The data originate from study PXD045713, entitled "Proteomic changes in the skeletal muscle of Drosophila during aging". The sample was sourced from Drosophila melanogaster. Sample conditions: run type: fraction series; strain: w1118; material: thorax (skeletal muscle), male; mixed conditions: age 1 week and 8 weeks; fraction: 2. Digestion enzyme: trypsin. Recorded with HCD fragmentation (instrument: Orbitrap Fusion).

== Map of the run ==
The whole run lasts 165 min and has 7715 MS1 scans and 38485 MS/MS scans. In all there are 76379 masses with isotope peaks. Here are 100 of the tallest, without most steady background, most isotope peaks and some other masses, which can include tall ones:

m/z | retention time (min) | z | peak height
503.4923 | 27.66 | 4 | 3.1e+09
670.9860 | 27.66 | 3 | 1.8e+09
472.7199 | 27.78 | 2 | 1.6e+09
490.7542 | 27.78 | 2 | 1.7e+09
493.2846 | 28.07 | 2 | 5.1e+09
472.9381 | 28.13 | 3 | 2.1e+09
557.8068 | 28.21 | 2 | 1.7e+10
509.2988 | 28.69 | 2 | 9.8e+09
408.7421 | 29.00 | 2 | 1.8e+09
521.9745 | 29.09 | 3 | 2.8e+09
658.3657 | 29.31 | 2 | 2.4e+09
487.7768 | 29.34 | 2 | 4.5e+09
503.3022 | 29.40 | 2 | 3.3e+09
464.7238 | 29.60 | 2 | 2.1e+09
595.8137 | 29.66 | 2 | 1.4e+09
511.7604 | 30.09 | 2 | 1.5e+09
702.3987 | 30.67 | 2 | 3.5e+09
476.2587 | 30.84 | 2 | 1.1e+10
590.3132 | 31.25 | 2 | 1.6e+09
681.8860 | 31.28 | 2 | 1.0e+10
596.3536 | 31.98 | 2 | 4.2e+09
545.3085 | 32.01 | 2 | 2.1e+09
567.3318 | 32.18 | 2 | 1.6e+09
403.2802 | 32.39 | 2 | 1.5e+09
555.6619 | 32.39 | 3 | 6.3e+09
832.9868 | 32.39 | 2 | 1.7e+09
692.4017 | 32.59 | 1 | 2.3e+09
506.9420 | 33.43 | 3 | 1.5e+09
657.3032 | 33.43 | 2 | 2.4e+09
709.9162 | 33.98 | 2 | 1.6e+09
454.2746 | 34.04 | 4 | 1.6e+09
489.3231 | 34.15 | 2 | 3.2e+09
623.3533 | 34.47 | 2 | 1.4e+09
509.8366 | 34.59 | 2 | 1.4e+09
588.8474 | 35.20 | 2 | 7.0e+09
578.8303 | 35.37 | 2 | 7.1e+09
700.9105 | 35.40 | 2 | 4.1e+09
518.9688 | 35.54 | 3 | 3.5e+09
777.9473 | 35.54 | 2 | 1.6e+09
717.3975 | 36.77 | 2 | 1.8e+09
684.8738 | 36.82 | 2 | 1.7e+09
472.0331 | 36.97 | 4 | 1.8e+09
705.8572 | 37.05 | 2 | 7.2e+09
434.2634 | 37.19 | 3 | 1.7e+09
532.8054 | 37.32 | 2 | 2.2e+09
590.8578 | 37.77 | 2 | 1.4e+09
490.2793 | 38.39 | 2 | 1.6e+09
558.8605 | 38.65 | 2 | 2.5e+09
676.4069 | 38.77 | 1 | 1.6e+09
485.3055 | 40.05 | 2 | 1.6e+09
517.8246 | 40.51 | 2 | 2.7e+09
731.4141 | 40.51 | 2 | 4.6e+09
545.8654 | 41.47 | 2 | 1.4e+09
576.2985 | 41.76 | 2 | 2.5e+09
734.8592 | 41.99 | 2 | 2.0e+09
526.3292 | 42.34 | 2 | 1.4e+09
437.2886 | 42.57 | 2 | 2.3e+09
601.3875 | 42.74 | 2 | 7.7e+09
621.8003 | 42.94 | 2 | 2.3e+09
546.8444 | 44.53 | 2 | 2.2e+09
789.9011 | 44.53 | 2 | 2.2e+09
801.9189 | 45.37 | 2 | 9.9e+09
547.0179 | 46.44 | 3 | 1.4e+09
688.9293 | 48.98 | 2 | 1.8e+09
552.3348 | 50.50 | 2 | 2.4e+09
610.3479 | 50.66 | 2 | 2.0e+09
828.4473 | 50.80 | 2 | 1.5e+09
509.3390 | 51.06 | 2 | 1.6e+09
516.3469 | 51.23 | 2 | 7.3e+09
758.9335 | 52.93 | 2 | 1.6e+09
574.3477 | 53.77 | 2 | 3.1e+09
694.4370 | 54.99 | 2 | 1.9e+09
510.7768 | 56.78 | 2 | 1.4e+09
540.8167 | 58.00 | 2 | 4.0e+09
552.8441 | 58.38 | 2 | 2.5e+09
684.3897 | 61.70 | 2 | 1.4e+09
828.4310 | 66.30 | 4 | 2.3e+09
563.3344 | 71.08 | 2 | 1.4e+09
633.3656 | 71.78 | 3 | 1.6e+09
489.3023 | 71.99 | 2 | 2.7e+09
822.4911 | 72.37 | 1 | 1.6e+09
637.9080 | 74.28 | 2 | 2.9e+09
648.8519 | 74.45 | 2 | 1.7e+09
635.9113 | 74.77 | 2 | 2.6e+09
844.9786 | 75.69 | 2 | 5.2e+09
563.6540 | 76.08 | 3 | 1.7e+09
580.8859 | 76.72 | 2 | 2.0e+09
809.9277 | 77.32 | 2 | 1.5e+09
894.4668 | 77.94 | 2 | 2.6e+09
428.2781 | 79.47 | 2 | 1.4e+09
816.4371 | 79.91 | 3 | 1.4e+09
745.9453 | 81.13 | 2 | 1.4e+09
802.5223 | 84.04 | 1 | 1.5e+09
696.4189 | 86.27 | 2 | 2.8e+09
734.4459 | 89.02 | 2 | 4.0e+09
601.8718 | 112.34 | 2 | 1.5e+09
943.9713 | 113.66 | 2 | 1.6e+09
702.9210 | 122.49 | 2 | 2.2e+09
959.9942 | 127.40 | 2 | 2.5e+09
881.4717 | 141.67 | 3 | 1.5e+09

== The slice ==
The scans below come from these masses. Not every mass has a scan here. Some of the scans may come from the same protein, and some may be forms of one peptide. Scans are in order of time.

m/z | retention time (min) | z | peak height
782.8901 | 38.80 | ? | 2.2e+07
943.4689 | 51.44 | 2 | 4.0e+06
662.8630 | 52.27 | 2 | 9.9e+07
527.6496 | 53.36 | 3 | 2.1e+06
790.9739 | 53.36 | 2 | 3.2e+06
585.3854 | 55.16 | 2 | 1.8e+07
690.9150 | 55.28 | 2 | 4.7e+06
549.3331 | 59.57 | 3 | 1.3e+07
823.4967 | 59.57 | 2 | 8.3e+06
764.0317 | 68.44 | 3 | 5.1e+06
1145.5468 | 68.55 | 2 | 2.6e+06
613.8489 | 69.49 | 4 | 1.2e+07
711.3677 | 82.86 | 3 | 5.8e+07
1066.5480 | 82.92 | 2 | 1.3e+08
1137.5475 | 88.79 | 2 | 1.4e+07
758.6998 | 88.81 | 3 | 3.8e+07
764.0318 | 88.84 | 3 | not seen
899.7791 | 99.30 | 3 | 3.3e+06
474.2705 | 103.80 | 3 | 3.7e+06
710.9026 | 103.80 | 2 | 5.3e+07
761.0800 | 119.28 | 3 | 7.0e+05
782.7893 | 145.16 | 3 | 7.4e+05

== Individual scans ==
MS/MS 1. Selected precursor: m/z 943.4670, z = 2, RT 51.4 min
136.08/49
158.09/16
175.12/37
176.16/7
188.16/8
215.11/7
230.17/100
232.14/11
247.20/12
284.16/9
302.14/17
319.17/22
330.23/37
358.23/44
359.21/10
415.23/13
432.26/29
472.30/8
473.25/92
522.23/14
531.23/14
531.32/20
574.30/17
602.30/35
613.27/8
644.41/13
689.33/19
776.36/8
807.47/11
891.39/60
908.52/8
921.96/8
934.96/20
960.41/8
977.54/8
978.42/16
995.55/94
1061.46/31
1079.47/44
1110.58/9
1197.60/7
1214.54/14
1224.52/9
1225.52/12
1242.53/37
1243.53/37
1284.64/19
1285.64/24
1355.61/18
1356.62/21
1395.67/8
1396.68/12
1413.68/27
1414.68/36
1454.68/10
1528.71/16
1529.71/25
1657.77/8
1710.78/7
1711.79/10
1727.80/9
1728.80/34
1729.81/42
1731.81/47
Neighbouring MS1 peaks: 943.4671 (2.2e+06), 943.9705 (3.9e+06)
Peptide candidates:
* [TMT6plex]-QDESSDSTYIVLSGR - very strong
Identified fragments:
136.08,imm. Y
158.09,y(1)-NH3
175.12,y(1)
215.11,y(2)-NH3
230.17,tag ion
232.14,y(2)
302.14,y(3)-NH3
319.17,y(3)
330.23,a(1)
358.23,b(1)
415.23,y(4)-NH3
432.26,y(4)
473.25,b(2)
531.32,y(5)
574.30,a(3)
602.30,b(3)
644.41,y(6)
689.33,b(4)
776.36,b(5)
807.47,y(7)
891.39,b(6)
908.52,y(8)
934.96,prec-NH3²⁺
960.41,b(7)-H2O
977.54,y(9)-H2O
978.42,b(7)
995.55,y(9)
1061.46,b(8)-H2O
1079.47,b(8)
1110.58,y(10)
1197.60,y(11)
1214.54,a(9)
1224.52,b(9)-H2O
1225.52,b(9)-H2O 13C
1242.53,b(9)
1243.53,b(9) 13C
1284.64,y(12)
1285.64,y(12) 13C
1355.61,b(10)
1356.62,b(10) 13C
1395.67,y(13)-H2O
1396.68,y(13)-H2O 13C
1413.68,y(13)
1414.68,y(13) 13C
1454.68,b(11)
1528.71,y(14)
1529.71,y(14) 13C

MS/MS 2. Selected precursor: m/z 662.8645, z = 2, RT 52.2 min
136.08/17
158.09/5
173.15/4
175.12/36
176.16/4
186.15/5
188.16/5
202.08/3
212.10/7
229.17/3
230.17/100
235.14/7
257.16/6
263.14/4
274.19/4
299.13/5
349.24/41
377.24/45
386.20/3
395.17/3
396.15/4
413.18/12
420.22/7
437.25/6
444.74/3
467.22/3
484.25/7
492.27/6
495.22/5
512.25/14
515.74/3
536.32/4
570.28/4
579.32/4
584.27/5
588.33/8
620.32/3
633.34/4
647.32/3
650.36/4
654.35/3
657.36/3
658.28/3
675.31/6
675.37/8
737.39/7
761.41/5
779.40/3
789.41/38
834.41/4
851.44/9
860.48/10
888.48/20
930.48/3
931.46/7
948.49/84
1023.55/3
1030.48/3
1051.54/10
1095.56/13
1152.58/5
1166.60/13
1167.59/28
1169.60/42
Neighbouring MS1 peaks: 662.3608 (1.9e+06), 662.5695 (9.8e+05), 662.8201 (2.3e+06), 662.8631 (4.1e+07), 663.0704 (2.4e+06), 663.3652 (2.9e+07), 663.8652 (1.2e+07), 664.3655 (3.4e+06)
Peptide candidates:
* [TMT6plex]-FPNSNVYVR - very strong
Identified fragments:
136.08,imm. Y
158.09,y(1)-NH3
175.12,y(1)
202.08,int. NS
212.10,int. PN
230.17,tag ion
235.14,int. VY-CO
257.16,y(2)-NH3
263.14,int. VY
274.19,y(2)
299.13,int. PNS
349.24,a(1)
377.24,b(1)
413.18,int. PNSN
420.22,y(3)-NH3
437.25,y(3)
512.25,int. PNSNV
536.32,y(4)
588.33,b(3)
633.34,y(5)-NH3
650.36,y(5)
654.35,prec-NH3²⁺
657.36,b(4)-H2O
675.31,int. PNSNVY
675.37,b(4)
737.39,y(6)
761.41,a(5)
789.41,b(5)
834.41,y(7)-NH3
851.44,y(7)
860.48,a(6)
888.48,b(6)
930.48,y(8)-H2O
931.46,y(8)-NH3
948.49,y(8)
1023.55,a(7)
1051.54,b(7)

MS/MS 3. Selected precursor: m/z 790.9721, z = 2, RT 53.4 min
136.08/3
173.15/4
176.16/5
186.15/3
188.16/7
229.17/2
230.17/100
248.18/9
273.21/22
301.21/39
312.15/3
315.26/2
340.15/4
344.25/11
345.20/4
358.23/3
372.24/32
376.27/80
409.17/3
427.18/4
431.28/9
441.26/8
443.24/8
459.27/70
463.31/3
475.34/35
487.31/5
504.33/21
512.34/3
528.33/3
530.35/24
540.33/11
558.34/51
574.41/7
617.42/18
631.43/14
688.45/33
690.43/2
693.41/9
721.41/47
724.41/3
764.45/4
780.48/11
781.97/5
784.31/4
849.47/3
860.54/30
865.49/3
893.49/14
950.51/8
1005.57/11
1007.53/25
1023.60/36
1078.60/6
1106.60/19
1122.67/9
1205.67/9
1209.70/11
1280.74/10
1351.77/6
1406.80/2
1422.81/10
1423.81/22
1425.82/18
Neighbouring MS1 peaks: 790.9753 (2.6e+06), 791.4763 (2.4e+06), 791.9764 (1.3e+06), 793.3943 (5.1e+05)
Peptide candidates:
* [TMT6plex]-AASVYATGGVVK[TMT6plex] - very strong
Identified fragments:
136.08,imm. Y
230.17,tag ion
273.21,a(1)
301.21,b(1)
344.25,a(2)
372.24,b(2)
376.27,y(1)
431.28,a(3)
441.26,b(3)-H2O
459.27,b(3)
475.34,y(2)
530.35,a(4)
540.33,b(4)-H2O
558.34,b(4)
574.41,y(3)
631.43,y(4)
688.45,y(5)
693.41,a(5)
721.41,b(5)
781.97,prec-H2O²⁺
860.54,y(7)
865.49,a(7)
893.49,b(7)
950.51,b(8)
1007.53,b(9)
1023.60,y(8)
1078.60,a(10)
1106.60,b(10)
1122.67,y(9)
1205.67,b(11)
1209.70,y(10)
1280.74,y(11)

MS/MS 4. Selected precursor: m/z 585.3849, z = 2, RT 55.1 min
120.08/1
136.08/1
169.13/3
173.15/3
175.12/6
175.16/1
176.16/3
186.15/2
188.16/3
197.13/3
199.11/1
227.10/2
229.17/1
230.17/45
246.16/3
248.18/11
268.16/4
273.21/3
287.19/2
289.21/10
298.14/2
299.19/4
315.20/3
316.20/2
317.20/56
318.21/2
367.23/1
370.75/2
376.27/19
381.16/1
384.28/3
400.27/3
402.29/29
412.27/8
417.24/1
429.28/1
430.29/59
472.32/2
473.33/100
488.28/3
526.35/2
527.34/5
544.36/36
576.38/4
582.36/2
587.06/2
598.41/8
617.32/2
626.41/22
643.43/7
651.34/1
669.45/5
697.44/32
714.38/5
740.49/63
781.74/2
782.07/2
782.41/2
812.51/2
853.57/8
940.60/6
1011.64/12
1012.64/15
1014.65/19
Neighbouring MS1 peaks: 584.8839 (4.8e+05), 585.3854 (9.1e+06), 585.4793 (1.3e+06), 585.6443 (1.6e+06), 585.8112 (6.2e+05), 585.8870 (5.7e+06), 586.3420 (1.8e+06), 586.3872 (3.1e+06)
Peptide candidates: unidentified

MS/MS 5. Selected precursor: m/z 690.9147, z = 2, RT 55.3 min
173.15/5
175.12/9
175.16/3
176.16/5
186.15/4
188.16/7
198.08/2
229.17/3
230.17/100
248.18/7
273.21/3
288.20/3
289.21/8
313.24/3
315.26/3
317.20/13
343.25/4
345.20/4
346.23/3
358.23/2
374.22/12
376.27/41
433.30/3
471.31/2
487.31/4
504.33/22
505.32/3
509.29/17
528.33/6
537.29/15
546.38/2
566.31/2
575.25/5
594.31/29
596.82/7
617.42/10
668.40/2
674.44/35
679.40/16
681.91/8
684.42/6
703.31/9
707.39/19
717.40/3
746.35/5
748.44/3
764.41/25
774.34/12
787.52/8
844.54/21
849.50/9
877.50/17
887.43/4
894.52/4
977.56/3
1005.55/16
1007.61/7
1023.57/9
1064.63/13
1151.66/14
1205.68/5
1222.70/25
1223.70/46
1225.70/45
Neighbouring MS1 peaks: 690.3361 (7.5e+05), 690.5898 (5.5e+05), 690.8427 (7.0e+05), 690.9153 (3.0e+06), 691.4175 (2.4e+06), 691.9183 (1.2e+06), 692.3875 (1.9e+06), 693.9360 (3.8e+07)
Peptide candidates:
* [TMT6plex]-SGYGIGLQK[TMT6plex] - very strong
Identified fragments:
230.17,tag ion
289.21,a(1)
317.20,b(1)
346.23,a(2)
374.22,b(2)
376.27,y(1)
487.31,y(2)-NH3
504.33,y(2)
509.29,a(3)
537.29,b(3)
566.31,a(4)
594.31,b(4)
617.42,y(3)
674.44,y(4)
679.40,a(5)
681.91,prec-H2O²⁺
707.39,b(5)
764.41,b(6)
787.52,y(5)
844.54,y(6)
849.50,a(7)
877.50,b(7)
977.56,a(8)
1005.55,b(8)
1007.61,y(7)
1064.63,y(8)

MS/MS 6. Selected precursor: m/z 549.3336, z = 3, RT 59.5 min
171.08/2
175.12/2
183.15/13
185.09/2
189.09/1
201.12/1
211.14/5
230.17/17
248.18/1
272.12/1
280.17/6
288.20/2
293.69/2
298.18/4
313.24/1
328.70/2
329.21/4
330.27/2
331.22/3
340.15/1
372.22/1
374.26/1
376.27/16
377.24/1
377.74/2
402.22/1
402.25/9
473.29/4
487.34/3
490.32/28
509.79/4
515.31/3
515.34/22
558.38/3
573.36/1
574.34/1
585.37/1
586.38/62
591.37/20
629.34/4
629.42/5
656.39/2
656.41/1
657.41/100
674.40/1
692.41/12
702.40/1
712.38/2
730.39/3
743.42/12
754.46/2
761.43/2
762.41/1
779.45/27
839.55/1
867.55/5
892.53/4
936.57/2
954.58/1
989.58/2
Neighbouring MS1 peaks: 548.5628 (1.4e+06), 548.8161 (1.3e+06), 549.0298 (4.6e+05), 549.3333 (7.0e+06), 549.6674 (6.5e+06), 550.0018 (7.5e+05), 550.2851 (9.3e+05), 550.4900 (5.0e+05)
Peptide candidates:
* [TMT6plex]-TALAAPISTTNK[TMT6plex] - very strong
Identified fragments:
171.08,int. ST-H2O
183.15,int. PI-CO
189.09,int. ST
201.12,int. IS
211.14,int. PI
230.17,tag ion
280.17,int. PIS-H2O
298.18,int. PIS
331.22,b(1)
374.26,a(2)
376.27,y(1)
402.25,b(2)
473.29,y(2)-NH3
487.34,a(3)
490.32,y(2)
515.34,b(3)
558.38,a(4)
573.36,y(3)-H2O
574.34,y(3)-NH3
586.38,b(4)
591.37,y(3)
629.42,a(5)
657.41,b(5)
674.40,y(4)-H2O
692.41,y(4)
754.46,b(6)
761.43,y(5)-H2O
762.41,y(5)-NH3
779.45,y(5)
839.55,a(7)
867.55,b(7)
892.53,y(6)
936.57,b(8)-H2O
954.58,b(8)
989.58,y(7)

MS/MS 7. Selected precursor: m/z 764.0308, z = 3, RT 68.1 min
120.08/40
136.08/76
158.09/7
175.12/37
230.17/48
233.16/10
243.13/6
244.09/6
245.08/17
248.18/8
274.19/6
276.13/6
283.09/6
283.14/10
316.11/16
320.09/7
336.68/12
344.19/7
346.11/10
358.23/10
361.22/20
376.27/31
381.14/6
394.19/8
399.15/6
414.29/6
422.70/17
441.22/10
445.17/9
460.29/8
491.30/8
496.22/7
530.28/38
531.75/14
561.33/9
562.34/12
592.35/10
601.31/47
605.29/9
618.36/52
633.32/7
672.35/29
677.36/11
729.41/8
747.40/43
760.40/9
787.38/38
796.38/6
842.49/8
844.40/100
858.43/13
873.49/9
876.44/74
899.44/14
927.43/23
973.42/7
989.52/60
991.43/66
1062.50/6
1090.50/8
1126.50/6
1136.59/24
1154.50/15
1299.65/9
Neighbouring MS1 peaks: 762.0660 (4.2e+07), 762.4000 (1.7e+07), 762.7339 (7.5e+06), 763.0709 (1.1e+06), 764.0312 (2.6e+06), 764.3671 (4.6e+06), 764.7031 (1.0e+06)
Peptide candidates:
* [TMT6plex]-QGDAADGM[Oxidation]YFIEEGTVSVR - very strong
Identified fragments:
120.08,imm. F
136.08,imm. Y
158.09,y(1)-NH3
175.12,y(1)
230.17,tag ion
243.13,int. IE
244.09,int. GDA
274.19,y(2)
316.11,int. EEG
320.09,int. DGM[Oxidation]
344.19,y(3)-NH3
358.23,b(1)
361.22,y(3)
460.29,y(4)
530.28,b(3)
561.33,y(5)
601.31,b(4)
618.36,y(6)
672.35,b(5)
747.40,y(7)
787.38,b(6)
844.40,b(7)
858.43,y(8)-H2O
876.44,y(8)
927.43,b(8)-CH4SO
973.42,b(8)-H2O
989.52,y(9)
991.43,b(8)
1090.50,b(9)-CH4SO
1126.50,a(9)
1136.59,y(10)
1154.50,b(9)
1299.65,y(11)

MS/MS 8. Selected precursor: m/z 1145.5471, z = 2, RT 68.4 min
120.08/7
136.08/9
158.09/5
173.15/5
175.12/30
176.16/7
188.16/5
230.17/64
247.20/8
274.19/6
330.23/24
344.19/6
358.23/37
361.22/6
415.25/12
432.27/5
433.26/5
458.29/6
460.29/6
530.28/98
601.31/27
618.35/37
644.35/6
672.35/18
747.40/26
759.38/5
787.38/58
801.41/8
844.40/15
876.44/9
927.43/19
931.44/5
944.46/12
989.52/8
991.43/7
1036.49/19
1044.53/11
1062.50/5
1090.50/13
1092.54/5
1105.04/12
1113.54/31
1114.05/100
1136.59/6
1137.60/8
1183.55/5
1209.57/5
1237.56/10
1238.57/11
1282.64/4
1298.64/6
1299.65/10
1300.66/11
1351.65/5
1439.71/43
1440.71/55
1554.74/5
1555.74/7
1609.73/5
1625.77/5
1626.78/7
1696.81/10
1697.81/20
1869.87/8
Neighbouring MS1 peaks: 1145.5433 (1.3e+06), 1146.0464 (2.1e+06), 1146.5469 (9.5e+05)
The same neutral mass as scan 7, at another charge and at about the same time. Shared peaks include that scan's y(3), y(4), y(6), y(7), y(8), y(9), y(10) and y(11).
Peptide candidates:
* [TMT6plex]-QGDAADGM[Oxidation]YFIEEGTVSVR - very strong
Identified fragments:
120.08,imm. F
136.08,imm. Y
158.09,y(1)-NH3
175.12,y(1)
230.17,tag ion
274.19,y(2)
330.23,a(1)
344.19,y(3)-NH3
358.23,b(1)
361.22,y(3)
415.25,b(2)
460.29,y(4)
530.28,b(3)
601.31,b(4)
618.35,y(6)
644.35,a(5)
672.35,b(5)
747.40,y(7)
759.38,a(6)
787.38,b(6)
844.40,b(7)
876.44,y(8)
927.43,b(8)-CH4SO
989.52,y(9)
991.43,b(8)
1090.50,b(9)-CH4SO
1113.54,prec-CH4SO²⁺
1136.59,y(10)
1137.60,y(10) 13C
1237.56,b(10)-CH4SO
1238.57,b(10)-CH4SO 13C
1282.64,y(11)-NH3
1299.65,y(11)
1300.66,y(11) 13C
1439.71,y(13)-CH4SO
1440.71,y(13)-CH4SO 13C
1554.74,y(14)-CH4SO
1555.74,y(14)-CH4SO 13C
1625.77,y(15)-CH4SO
1626.78,y(15)-CH4SO 13C
1696.81,y(16)-CH4SO
1697.81,y(16)-CH4SO 13C

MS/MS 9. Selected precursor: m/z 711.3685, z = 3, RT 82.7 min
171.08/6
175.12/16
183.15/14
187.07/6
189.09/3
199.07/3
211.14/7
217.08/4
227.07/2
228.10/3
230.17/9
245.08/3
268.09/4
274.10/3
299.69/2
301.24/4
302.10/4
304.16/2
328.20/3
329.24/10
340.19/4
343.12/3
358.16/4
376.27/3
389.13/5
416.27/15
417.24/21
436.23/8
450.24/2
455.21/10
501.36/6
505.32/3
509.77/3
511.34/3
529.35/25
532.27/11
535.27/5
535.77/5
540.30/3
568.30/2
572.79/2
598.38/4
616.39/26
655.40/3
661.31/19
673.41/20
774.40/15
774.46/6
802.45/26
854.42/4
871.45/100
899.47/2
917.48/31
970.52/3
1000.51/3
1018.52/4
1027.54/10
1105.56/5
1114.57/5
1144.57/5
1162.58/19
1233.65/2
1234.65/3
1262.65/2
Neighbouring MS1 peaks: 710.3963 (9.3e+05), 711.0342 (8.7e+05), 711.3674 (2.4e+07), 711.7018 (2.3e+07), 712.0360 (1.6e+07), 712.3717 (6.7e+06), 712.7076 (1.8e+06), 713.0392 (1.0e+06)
Peptide candidates:
* [TMT6plex]-VSISGEDTSGVPLEDLER - very strong
Identified fragments:
171.08,int. TS-H2O
175.12,y(1)
183.15,int. PL-CO
187.07,int. GE
189.09,int. TS
199.07,int. DT-H2O
211.14,int. PL
217.08,int. DT
227.07,int. ED-H2O
230.17,tag ion
245.08,int. ED
274.10,int. SGE
301.24,a(1)
302.10,int. GED
304.16,y(2)
329.24,b(1)
340.19,int. PLE
358.16,int. LED
389.13,int. SGED
416.27,b(2)
417.24,y(3)
436.23,y(7)²⁺
455.21,int. PLED
501.36,a(3)
511.34,b(3)-H2O
529.35,b(3)
532.27,y(4)
568.30,int. PLEDL
598.38,b(4)-H2O
616.39,b(4)
655.40,b(5)-H2O
661.31,y(5)
673.41,b(5)
774.40,y(6)
774.46,a(6)
802.45,b(6)
854.42,y(7)-NH3
871.45,y(7)
899.47,b(7)-H2O
917.48,b(7)
970.52,y(8)
1000.51,b(8)-H2O
1018.52,b(8)
1027.54,y(9)
1105.56,b(9)
1114.57,y(10)
1144.57,b(10)-H2O
1162.58,b(10)

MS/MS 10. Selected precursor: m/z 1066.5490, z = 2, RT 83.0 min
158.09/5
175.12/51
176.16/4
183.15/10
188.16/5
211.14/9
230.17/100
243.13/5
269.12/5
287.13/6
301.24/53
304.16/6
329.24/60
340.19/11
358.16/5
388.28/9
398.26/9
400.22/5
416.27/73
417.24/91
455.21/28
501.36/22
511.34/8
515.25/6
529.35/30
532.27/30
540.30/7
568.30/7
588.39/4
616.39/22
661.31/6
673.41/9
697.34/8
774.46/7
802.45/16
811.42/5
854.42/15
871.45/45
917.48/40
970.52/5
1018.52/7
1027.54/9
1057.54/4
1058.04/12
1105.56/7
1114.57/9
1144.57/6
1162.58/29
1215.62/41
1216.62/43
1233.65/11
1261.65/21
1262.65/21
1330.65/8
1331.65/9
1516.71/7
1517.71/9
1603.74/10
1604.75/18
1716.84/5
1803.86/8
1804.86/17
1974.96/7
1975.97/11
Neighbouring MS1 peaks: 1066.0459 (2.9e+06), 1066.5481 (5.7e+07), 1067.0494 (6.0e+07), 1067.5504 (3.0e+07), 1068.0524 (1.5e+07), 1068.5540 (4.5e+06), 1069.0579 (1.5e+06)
The same neutral mass as scan 9, in a different charge state and at about the same time. Shared peaks include scan 9's y(2), y(3), y(4), y(5), y(7), y(8), y(9) and y(10).
Peptide candidates:
* [TMT6plex]-VSISGEDTSGVPLEDLER - very strong
Identified fragments:
158.09,y(1)-NH3
175.12,y(1)
183.15,int. PL-CO
211.14,int. PL
230.17,tag ion
243.13,int. LE
287.13,y(2)-NH3
301.24,a(1)
304.16,y(2)
329.24,b(1)
340.19,int. PLE
358.16,int. LED
388.28,a(2)
398.26,b(2)-H2O
400.22,y(3)-NH3
416.27,b(2)
417.24,y(3)
455.21,int. PLED
501.36,a(3)
511.34,b(3)-H2O
515.25,y(4)-NH3
529.35,b(3)
532.27,y(4)
568.30,int. PLEDL
588.39,a(4)
616.39,b(4)
661.31,y(5)
673.41,b(5)
697.34,int. PLEDLE
774.46,a(6)
802.45,b(6)
854.42,y(7)-NH3
871.45,y(7)
917.48,b(7)
970.52,y(8)
1018.52,b(8)
1027.54,y(9)
1057.54,prec-H2O²⁺
1058.04,prec-NH3²⁺
1105.56,b(9)
1114.57,y(10)
1144.57,b(10)-H2O
1162.58,b(10)
1215.62,y(11)
1216.62,y(11) 13C
1233.65,a(11)
1261.65,b(11)
1262.65,b(11) 13C
1330.65,y(12)
1331.65,y(12) 13C
1516.71,y(14)
1517.71,y(14) 13C
1603.74,y(15)
1604.75,y(15) 13C
1803.86,y(17)

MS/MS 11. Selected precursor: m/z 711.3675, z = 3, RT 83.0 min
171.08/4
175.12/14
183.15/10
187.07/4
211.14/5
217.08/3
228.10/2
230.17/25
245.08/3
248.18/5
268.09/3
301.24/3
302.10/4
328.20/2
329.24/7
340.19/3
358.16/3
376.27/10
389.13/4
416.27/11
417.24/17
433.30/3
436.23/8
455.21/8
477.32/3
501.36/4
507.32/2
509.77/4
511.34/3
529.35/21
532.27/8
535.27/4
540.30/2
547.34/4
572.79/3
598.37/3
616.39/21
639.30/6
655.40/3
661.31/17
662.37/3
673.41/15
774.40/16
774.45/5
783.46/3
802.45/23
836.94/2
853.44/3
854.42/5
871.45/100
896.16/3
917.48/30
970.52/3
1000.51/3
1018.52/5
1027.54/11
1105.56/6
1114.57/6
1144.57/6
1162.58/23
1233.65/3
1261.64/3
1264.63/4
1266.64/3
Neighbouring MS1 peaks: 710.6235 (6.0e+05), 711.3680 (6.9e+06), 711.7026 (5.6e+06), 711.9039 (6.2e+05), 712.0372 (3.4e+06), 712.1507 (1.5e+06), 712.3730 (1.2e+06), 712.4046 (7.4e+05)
Same neutral mass as scan 10, at another charge and at about the same time. The peaks in common include scan 10's y(1), y(3), y(4), y(5), y(7), y(8), y(9) and y(10).
Peptide candidates:
* [TMT6plex]-VSISGEDTSGVPLEDLER - very strong
Identified fragments:
175.12,y(1)
183.15,int. PL-CO
187.07,int. GE
211.14,int. PL
217.08,int. DT
230.17,tag ion
245.08,int. ED
301.24,a(1)
302.10,int. GED
329.24,b(1)
340.19,int. PLE
358.16,int. LED
389.13,int. SGED
416.27,b(2)
417.24,y(3)
436.23,y(7)²⁺
455.21,int. PLED
501.36,a(3)
511.34,b(3)-H2O
529.35,b(3)
532.27,y(4)
598.37,b(4)-H2O
616.39,b(4)
655.40,b(5)-H2O
661.31,y(5)
673.41,b(5)
774.40,y(6)
774.45,a(6)
802.45,b(6)
853.44,y(7)-H2O
854.42,y(7)-NH3
871.45,y(7)
917.48,b(7)
970.52,y(8)
1000.51,b(8)-H2O
1018.52,b(8)
1027.54,y(9)
1105.56,b(9)
1114.57,y(10)
1144.57,b(10)-H2O
1162.58,b(10)
1233.65,a(11)
1261.64,b(11)

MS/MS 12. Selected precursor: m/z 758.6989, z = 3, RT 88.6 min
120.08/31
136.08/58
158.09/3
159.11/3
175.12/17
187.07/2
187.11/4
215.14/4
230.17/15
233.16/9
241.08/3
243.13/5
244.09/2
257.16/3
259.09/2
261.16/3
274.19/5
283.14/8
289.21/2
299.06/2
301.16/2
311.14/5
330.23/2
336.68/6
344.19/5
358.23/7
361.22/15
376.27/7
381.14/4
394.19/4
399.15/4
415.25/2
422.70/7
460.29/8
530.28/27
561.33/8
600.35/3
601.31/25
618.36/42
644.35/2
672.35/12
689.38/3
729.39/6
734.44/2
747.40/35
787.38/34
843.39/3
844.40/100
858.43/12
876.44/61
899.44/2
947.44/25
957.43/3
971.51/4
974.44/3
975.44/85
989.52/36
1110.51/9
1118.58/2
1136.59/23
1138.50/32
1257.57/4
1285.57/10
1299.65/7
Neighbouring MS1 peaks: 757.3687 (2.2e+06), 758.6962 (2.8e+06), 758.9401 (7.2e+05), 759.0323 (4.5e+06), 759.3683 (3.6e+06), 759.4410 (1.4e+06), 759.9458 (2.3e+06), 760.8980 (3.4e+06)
Against scan 7, the neutral mass is about 16.00 Da lighter. The peaks in common include that scan's y(4), y(5), y(6), y(7), y(8), y(9), y(10) and y(11). Shifted by that mass: that scan's b(8) to 975.44, b(9) to 1138.50.
Peptide candidates:
* [TMT6plex]-QGDAADGMYFIEEGTVSVR - very strong
Identified fragments:
120.08,imm. F
136.08,imm. Y
158.09,y(1)-NH3
159.11,int. VS-CO
175.12,y(1)
187.07,int. DA
187.11,int. VS
215.14,int. IE-CO
230.17,tag ion
233.16,int. FI-CO
241.08,int. EE-H2O
243.13,int. IE
244.09,int. GDA
257.16,y(2)-NH3
259.09,int. EE
261.16,int. FI
274.19,y(2)
283.14,int. YF-CO
311.14,int. YF
330.23,a(1)
344.19,y(3)-NH3
358.23,b(1)
361.22,y(3)
415.25,b(2)
460.29,y(4)
530.28,b(3)
561.33,y(5)
600.35,y(6)-H2O
601.31,b(4)
618.36,y(6)
644.35,a(5)
672.35,b(5)
729.39,y(7)-H2O
747.40,y(7)
787.38,b(6)
844.40,b(7)
858.43,y(8)-H2O
876.44,y(8)
947.44,a(8)
957.43,b(8)-H2O
971.51,y(9)-H2O
975.44,b(8)
989.52,y(9)
1110.51,a(9)
1118.58,y(10)-H2O
1136.59,y(10)
1138.50,b(9)
1257.57,a(10)
1285.57,b(10)
1299.65,y(11)

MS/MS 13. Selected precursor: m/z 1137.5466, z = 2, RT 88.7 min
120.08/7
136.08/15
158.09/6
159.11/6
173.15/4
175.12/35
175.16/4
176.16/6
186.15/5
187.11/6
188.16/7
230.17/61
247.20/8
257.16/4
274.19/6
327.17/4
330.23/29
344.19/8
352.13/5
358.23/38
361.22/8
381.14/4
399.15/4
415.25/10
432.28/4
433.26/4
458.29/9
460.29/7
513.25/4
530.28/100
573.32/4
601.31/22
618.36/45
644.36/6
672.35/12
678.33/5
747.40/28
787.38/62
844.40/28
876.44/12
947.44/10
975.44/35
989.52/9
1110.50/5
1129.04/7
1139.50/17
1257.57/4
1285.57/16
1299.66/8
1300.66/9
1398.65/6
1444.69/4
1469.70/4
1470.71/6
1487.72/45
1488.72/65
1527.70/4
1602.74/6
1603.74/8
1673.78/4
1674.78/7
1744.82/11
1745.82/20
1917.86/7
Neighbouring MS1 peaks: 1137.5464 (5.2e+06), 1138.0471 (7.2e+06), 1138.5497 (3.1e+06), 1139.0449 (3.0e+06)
The same neutral mass as scan 12, in a different charge state and at about the same time. Shared peaks include that scan's y(2), y(3), y(4), y(6), y(7), y(8), y(9) and y(11).
Peptide candidates:
* [TMT6plex]-QGDAADGMYFIEEGTVSVR - very strong
Identified fragments:
120.08,imm. F
136.08,imm. Y
158.09,y(1)-NH3
159.11,int. VS-CO
175.12,y(1)
187.11,int. VS
230.17,tag ion
257.16,y(2)-NH3
274.19,y(2)
330.23,a(1)
344.19,y(3)-NH3
352.13,int. GMY
358.23,b(1)
361.22,y(3)
415.25,b(2)
460.29,y(4)
513.25,b(3)-NH3
530.28,b(3)
573.32,a(4)
601.31,b(4)
618.36,y(6)
644.36,a(5)
672.35,b(5)
747.40,y(7)
787.38,b(6)
844.40,b(7)
876.44,y(8)
947.44,a(8)
975.44,b(8)
989.52,y(9)
1129.04,prec-NH3²⁺
1257.57,a(10)
1285.57,b(10)
1299.66,y(11)
1300.66,y(11) 13C
1398.65,b(11)
1469.70,y(13)-H2O
1470.71,y(13)-H2O 13C
1487.72,y(13)
1488.72,y(13) 13C
1527.70,b(12)
1602.74,y(14)
1603.74,y(14) 13C
1673.78,y(15)
1674.78,y(15) 13C
1744.82,y(16)
1745.82,y(16) 13C

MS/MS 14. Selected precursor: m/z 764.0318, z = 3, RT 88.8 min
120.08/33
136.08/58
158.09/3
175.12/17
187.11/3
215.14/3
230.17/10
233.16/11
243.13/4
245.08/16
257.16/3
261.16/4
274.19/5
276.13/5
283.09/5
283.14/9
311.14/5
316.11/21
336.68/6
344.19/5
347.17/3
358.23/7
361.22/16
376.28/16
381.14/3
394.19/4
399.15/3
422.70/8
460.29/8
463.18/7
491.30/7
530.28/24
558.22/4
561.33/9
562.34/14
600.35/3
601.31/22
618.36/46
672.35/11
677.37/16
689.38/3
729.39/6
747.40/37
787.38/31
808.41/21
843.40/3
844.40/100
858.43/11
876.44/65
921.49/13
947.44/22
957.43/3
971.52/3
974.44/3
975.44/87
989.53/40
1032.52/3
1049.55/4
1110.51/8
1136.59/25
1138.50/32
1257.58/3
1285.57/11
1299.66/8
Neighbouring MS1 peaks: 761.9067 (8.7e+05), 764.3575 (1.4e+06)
Same precursor as scan 7, but 21 min later. Recurring here: that scan's y(4), y(5), y(6), y(7), y(8), y(9), y(10) and y(11).
Peptide candidates:
* [TMT6plex]-QGDAADGM[Oxidation]YFIEEGTVSVR - very strong
Identified fragments:
120.08,imm. F
136.08,imm. Y
158.09,y(1)-NH3
175.12,y(1)
187.11,int. VS
215.14,int. IE-CO
230.17,tag ion
233.16,int. FI-CO
243.13,int. IE
257.16,y(2)-NH3
261.16,int. FI
274.19,y(2)
283.14,int. YF-CO
311.14,int. YF
316.11,int. EEG
344.19,y(3)-NH3
358.23,b(1)
361.22,y(3)
460.29,y(4)
530.28,b(3)
561.33,y(5)
600.35,y(6)-H2O
601.31,b(4)
618.36,y(6)
672.35,b(5)
729.39,y(7)-H2O
747.40,y(7)
787.38,b(6)
844.40,b(7)
858.43,y(8)-H2O
876.44,y(8)
971.52,y(9)-H2O
989.53,y(9)
1136.59,y(10)
1299.66,y(11)

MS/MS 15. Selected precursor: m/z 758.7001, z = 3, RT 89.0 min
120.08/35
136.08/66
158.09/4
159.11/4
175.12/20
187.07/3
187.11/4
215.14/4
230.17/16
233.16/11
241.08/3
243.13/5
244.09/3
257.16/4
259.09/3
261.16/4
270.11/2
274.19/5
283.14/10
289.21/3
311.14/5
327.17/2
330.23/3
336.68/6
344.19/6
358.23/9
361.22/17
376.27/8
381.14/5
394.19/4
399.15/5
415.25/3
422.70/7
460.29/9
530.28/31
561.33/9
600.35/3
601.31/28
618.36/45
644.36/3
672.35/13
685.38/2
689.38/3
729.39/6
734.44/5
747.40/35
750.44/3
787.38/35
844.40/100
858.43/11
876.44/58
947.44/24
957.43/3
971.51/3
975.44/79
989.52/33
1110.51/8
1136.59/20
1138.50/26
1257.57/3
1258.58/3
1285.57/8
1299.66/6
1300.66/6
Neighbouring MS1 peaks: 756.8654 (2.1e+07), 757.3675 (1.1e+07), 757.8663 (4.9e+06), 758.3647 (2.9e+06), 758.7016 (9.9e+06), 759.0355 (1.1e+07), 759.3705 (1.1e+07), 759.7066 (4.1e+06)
Same neutral mass as scan 13, at another charge and at about the same time. Shared peaks include that scan's y(2), y(3), y(4), y(6), y(7), y(8), y(9) and y(11).
Peptide candidates:
* [TMT6plex]-QGDAADGMYFIEEGTVSVR - very strong
Identified fragments:
120.08,imm. F
136.08,imm. Y
158.09,y(1)-NH3
159.11,int. VS-CO
175.12,y(1)
187.07,int. DA
187.11,int. VS
215.14,int. IE-CO
230.17,tag ion
233.16,int. FI-CO
241.08,int. EE-H2O
243.13,int. IE
244.09,int. GDA
257.16,y(2)-NH3
259.09,int. EE
261.16,int. FI
274.19,y(2)
283.14,int. YF-CO
311.14,int. YF
330.23,a(1)
344.19,y(3)-NH3
358.23,b(1)
361.22,y(3)
415.25,b(2)
460.29,y(4)
530.28,b(3)
561.33,y(5)
600.35,y(6)-H2O
601.31,b(4)
618.36,y(6)
644.36,a(5)
672.35,b(5)
729.39,y(7)-H2O
747.40,y(7)
787.38,b(6)
844.40,b(7)
858.43,y(8)-H2O
876.44,y(8)
947.44,a(8)
957.43,b(8)-H2O
971.51,y(9)-H2O
975.44,b(8)
989.52,y(9)
1110.51,a(9)
1136.59,y(10)
1138.50,b(9)
1257.57,a(10)
1258.58,a(10) 13C
1285.57,b(10)
1299.66,y(11)
1300.66,y(11) 13C

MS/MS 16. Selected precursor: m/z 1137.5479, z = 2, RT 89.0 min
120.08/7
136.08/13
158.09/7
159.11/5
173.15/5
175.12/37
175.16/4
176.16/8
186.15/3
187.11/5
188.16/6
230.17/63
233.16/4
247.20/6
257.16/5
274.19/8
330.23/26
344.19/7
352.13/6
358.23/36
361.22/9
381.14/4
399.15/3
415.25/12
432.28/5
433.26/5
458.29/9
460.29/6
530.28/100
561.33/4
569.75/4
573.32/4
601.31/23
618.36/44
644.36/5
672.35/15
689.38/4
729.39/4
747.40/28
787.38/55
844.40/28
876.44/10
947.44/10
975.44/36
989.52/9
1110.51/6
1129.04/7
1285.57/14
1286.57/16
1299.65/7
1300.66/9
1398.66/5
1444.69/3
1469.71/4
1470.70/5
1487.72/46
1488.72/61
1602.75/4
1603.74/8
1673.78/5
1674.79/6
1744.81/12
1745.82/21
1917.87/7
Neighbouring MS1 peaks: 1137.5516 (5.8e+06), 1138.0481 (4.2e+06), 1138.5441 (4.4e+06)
The same precursor as scan 13 and at about the same time. Recurring here: scan 13's y(7), y(8), y(9), y(11), y(13), y(14), y(15) and y(16).
Peptide candidates:
* [TMT6plex]-QGDAADGMYFIEEGTVSVR - very strong
Identified fragments:
120.08,imm. F
136.08,imm. Y
158.09,y(1)-NH3
159.11,int. VS-CO
175.12,y(1)
187.11,int. VS
230.17,tag ion
257.16,y(2)-NH3
274.19,y(2)
330.23,a(1)
344.19,y(3)-NH3
352.13,int. GMY
358.23,b(1)
361.22,y(3)
415.25,b(2)
460.29,y(4)
530.28,b(3)
561.33,y(5)
573.32,a(4)
601.31,b(4)
618.36,y(6)
644.36,a(5)
672.35,b(5)
729.39,y(7)-H2O
747.40,y(7)
787.38,b(6)
844.40,b(7)
876.44,y(8)
947.44,a(8)
975.44,b(8)
989.52,y(9)
1129.04,prec-NH3²⁺
1285.57,b(10)
1286.57,b(10) 13C
1299.65,y(11)
1300.66,y(11) 13C
1398.66,b(11)
1469.71,y(13)-H2O
1470.70,y(13)-NH3
1487.72,y(13)
1488.72,y(13) 13C
1602.75,y(14)
1603.74,y(14) 13C
1673.78,y(15)
1674.79,y(15) 13C
1744.81,y(16)
1745.82,y(16) 13C

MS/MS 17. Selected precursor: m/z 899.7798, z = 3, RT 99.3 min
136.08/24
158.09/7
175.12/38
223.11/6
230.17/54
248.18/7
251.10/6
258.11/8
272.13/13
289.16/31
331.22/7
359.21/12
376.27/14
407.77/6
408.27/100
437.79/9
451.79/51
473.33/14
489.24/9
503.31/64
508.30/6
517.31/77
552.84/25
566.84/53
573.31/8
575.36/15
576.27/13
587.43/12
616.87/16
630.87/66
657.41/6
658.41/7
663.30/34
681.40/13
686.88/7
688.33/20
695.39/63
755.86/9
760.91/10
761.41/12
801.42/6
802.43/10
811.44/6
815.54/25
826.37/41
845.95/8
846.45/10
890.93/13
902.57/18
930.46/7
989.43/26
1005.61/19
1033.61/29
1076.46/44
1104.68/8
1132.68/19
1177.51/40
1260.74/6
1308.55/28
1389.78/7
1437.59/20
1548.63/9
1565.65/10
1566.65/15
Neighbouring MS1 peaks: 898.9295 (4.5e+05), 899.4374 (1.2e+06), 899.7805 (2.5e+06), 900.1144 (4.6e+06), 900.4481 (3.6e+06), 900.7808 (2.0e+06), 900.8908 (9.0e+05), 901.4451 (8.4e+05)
Peptide candidates:
* [TMT6plex]-K[TMT6plex]LDSMVQEMTSYYSSAENR - very strong
Identified fragments:
136.08,imm. Y
158.09,y(1)-NH3
175.12,y(1)
223.11,int. SY-CO
230.17,tag ion
251.10,int. SY
258.11,int. QE
272.13,y(2)-NH3
289.16,y(2)
408.27,b(3)²⁺
451.79,b(4)²⁺
489.24,y(4)
508.30,b(5)-H2O²⁺
517.31,b(5)²⁺
566.84,b(6)²⁺
576.27,y(5)
587.43,b(1)
630.87,b(7)²⁺
663.30,y(6)
686.88,b(8)-NH3²⁺
695.39,b(8)²⁺
760.91,b(9)²⁺
761.41,b(9)²⁺ 13C
802.43,b(10)-H2O²⁺
811.44,b(10)²⁺
815.54,b(3)
826.37,y(7)
845.95,b(11)-H2O²⁺
846.45,b(11)-H2O²⁺ 13C
902.57,b(4)
989.43,y(8)
1005.61,a(5)
1033.61,b(5)
1076.46,y(9)
1104.68,a(6)
1132.68,b(6)
1177.51,y(10)
1260.74,b(7)
1308.55,y(11)
1389.78,b(8)
1437.59,y(12)
1548.63,y(13)-NH3
1565.65,y(13)
1566.65,y(13) 13C

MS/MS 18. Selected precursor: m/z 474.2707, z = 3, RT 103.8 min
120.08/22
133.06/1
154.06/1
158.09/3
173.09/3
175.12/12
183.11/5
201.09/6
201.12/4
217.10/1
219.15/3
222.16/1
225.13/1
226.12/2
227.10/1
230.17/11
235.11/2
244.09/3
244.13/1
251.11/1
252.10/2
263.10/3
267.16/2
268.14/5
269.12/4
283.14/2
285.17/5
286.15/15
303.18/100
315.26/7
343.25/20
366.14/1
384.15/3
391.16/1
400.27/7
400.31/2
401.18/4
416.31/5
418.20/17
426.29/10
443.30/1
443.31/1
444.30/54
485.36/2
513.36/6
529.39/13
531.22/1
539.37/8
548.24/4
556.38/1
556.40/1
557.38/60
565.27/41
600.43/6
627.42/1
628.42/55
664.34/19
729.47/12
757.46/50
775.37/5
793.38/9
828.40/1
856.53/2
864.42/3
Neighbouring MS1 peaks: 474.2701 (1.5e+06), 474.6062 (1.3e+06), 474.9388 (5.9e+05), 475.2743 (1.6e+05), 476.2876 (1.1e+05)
Peptide candidates:
* [TMT6plex]-LTLAEVFDQR - very strong
Identified fragments:
120.08,imm. F
158.09,y(1)-NH3
173.09,int. AE-CO
175.12,y(1)
201.09,int. AE
230.17,tag ion
235.11,int. FD-CO
244.09,int. DQ
263.10,int. FD
283.14,y(4)²⁺
285.17,y(2)-H2O
286.15,y(2)-NH3
303.18,y(2)
315.26,a(1)
343.25,b(1)
391.16,int. FDQ
401.18,y(3)-NH3
416.31,a(2)
418.20,y(3)
426.29,b(2)-H2O
444.30,b(2)
529.39,a(3)
539.37,b(3)-H2O
548.24,y(4)-NH3
557.38,b(3)
565.27,y(4)
600.43,a(4)
628.42,b(4)
664.34,y(5)
729.47,a(5)
757.46,b(5)
775.37,y(6)-H2O
793.38,y(6)
856.53,b(6)
864.42,y(7)

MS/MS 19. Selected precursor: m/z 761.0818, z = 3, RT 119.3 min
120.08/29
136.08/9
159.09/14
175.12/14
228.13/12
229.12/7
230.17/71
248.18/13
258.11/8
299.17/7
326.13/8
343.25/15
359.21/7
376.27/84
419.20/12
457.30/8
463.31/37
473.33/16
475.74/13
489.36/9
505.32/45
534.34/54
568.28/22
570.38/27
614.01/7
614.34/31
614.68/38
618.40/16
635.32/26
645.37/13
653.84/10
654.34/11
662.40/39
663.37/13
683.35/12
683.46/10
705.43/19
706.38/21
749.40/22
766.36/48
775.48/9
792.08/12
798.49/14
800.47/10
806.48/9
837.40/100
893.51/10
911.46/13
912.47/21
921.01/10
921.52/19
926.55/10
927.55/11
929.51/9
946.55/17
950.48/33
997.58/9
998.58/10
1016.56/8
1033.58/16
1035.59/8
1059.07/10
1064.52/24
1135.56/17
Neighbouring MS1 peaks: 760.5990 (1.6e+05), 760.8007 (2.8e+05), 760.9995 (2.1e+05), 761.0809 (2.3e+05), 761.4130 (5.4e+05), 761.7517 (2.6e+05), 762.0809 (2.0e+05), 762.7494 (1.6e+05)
Peptide candidates:
* [TMT6plex]-EFEMAINALSGNLQASK[TMT6plex] - very strong
Identified fragments:
120.08,imm. F
228.13,int. IN
230.17,tag ion
299.17,int. AIN
359.21,b(1)
376.27,y(1)
463.31,y(2)
534.34,y(3)
635.32,b(3)
645.37,y(4)-NH3
662.40,y(4)
766.36,b(4)
775.48,y(5)
837.40,b(5)
929.51,y(7)-NH3
946.55,y(7)
950.48,b(6)
1016.56,y(8)-NH3
1033.58,y(8)
1064.52,b(7)
1135.56,b(8)

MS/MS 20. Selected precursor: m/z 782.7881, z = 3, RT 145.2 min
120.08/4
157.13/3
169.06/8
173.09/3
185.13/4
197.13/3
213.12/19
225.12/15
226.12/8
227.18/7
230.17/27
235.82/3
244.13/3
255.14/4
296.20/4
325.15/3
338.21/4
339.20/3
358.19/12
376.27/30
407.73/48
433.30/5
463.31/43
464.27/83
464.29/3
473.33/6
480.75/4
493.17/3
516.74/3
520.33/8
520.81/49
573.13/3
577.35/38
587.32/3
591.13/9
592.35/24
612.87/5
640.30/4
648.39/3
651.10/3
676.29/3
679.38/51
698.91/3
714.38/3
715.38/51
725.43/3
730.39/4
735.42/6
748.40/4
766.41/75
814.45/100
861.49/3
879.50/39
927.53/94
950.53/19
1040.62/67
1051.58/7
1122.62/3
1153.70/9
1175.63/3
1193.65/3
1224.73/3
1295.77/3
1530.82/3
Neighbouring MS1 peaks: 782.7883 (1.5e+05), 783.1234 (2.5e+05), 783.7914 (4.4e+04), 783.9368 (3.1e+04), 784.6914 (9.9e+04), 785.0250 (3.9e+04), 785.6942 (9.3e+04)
Peptide candidates:
* [TMT6plex]-EVEQVIIIAATALSSESK[TMT6plex] - very strong
Identified fragments:
157.13,int. IA-CO
173.09,int. AT
185.13,int. IA
226.12,int. AAT-H2O
227.18,int. II
230.17,tag ion
244.13,int. AAT
376.27,y(1)
463.31,y(2)
587.32,b(3)
592.35,y(3)
679.38,y(4)
715.38,b(4)
748.40,y(5)-H2O
766.41,y(5)
814.45,b(5)
861.49,y(6)-H2O
879.50,y(6)
927.53,b(6)
950.53,y(7)
1040.62,b(7)
1051.58,y(8)
1122.62,y(9)
1153.70,b(8)
1175.63,y(10)-H2O
1193.65,y(10)
1224.73,b(9)
1295.77,b(10)

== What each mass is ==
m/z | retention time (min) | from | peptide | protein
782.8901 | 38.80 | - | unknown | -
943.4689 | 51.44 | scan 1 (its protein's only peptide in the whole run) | [TMT6plex]-QDESSDSTYIVLSGR | sws (rests on one peptide)
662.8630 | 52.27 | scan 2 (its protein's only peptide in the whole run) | [TMT6plex]-FPNSNVYVR | tobi (rests on one peptide)
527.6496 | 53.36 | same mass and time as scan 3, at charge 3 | [TMT6plex]-AASVYATGGVVK[TMT6plex] | Pka-R2
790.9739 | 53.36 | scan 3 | [TMT6plex]-AASVYATGGVVK[TMT6plex] | Pka-R2
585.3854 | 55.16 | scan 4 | unknown | -
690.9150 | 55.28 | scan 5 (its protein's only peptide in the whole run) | [TMT6plex]-SGYGIGLQK[TMT6plex] | Nmdar1 (rests on one peptide)
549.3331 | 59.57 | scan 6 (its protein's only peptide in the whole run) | [TMT6plex]-TALAAPISTTNK[TMT6plex] | flap (rests on one peptide)
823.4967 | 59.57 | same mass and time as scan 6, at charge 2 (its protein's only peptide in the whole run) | [TMT6plex]-TALAAPISTTNK[TMT6plex] | flap (rests on one peptide)
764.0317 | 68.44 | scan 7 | [TMT6plex]-QGDAADGM[Oxidation]YFIEEGTVSVR | Pka-R2
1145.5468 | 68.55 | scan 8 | [TMT6plex]-QGDAADGM[Oxidation]YFIEEGTVSVR | Pka-R2
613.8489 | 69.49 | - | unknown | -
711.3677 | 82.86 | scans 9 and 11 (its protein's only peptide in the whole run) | [TMT6plex]-VSISGEDTSGVPLEDLER | RE05438p (Q6NP70) (rests on one peptide)
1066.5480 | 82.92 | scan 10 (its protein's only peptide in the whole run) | [TMT6plex]-VSISGEDTSGVPLEDLER | RE05438p (Q6NP70) (rests on one peptide)
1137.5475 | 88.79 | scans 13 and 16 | [TMT6plex]-QGDAADGMYFIEEGTVSVR | Pka-R2
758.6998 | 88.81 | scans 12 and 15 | [TMT6plex]-QGDAADGMYFIEEGTVSVR | Pka-R2
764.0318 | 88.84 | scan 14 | [TMT6plex]-QGDAADGM[Oxidation]YFIEEGTVSVR | Pka-R2
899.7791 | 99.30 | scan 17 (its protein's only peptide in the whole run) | [TMT6plex]-K[TMT6plex]LDSMVQEMTSYYSSAENR | papi (rests on one peptide)
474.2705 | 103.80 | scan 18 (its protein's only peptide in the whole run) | [TMT6plex]-LTLAEVFDQR | Pp2B-14D (rests on one peptide)
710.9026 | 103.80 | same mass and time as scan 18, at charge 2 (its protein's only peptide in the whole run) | [TMT6plex]-LTLAEVFDQR | Pp2B-14D (rests on one peptide)
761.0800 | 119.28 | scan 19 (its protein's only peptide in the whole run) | [TMT6plex]-EFEMAINALSGNLQASK[TMT6plex] | MOG interacting and ectopic P-granules protein 1 (Q3KN57) (rests on one peptide)
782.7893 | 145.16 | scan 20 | [TMT6plex]-EVEQVIIIAATALSSESK[TMT6plex] | Uncharacterized protein, isoform C (Q9VB40)

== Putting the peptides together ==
- Scans 3, 7, 8, 12, 13, 14, 15 and 16: 2 peptides of cAMP-dependent protein kinase type II regulatory subunit (Pka-R2, P81900). These scans cover residues 272-290 and 321-332 of its 377 residues.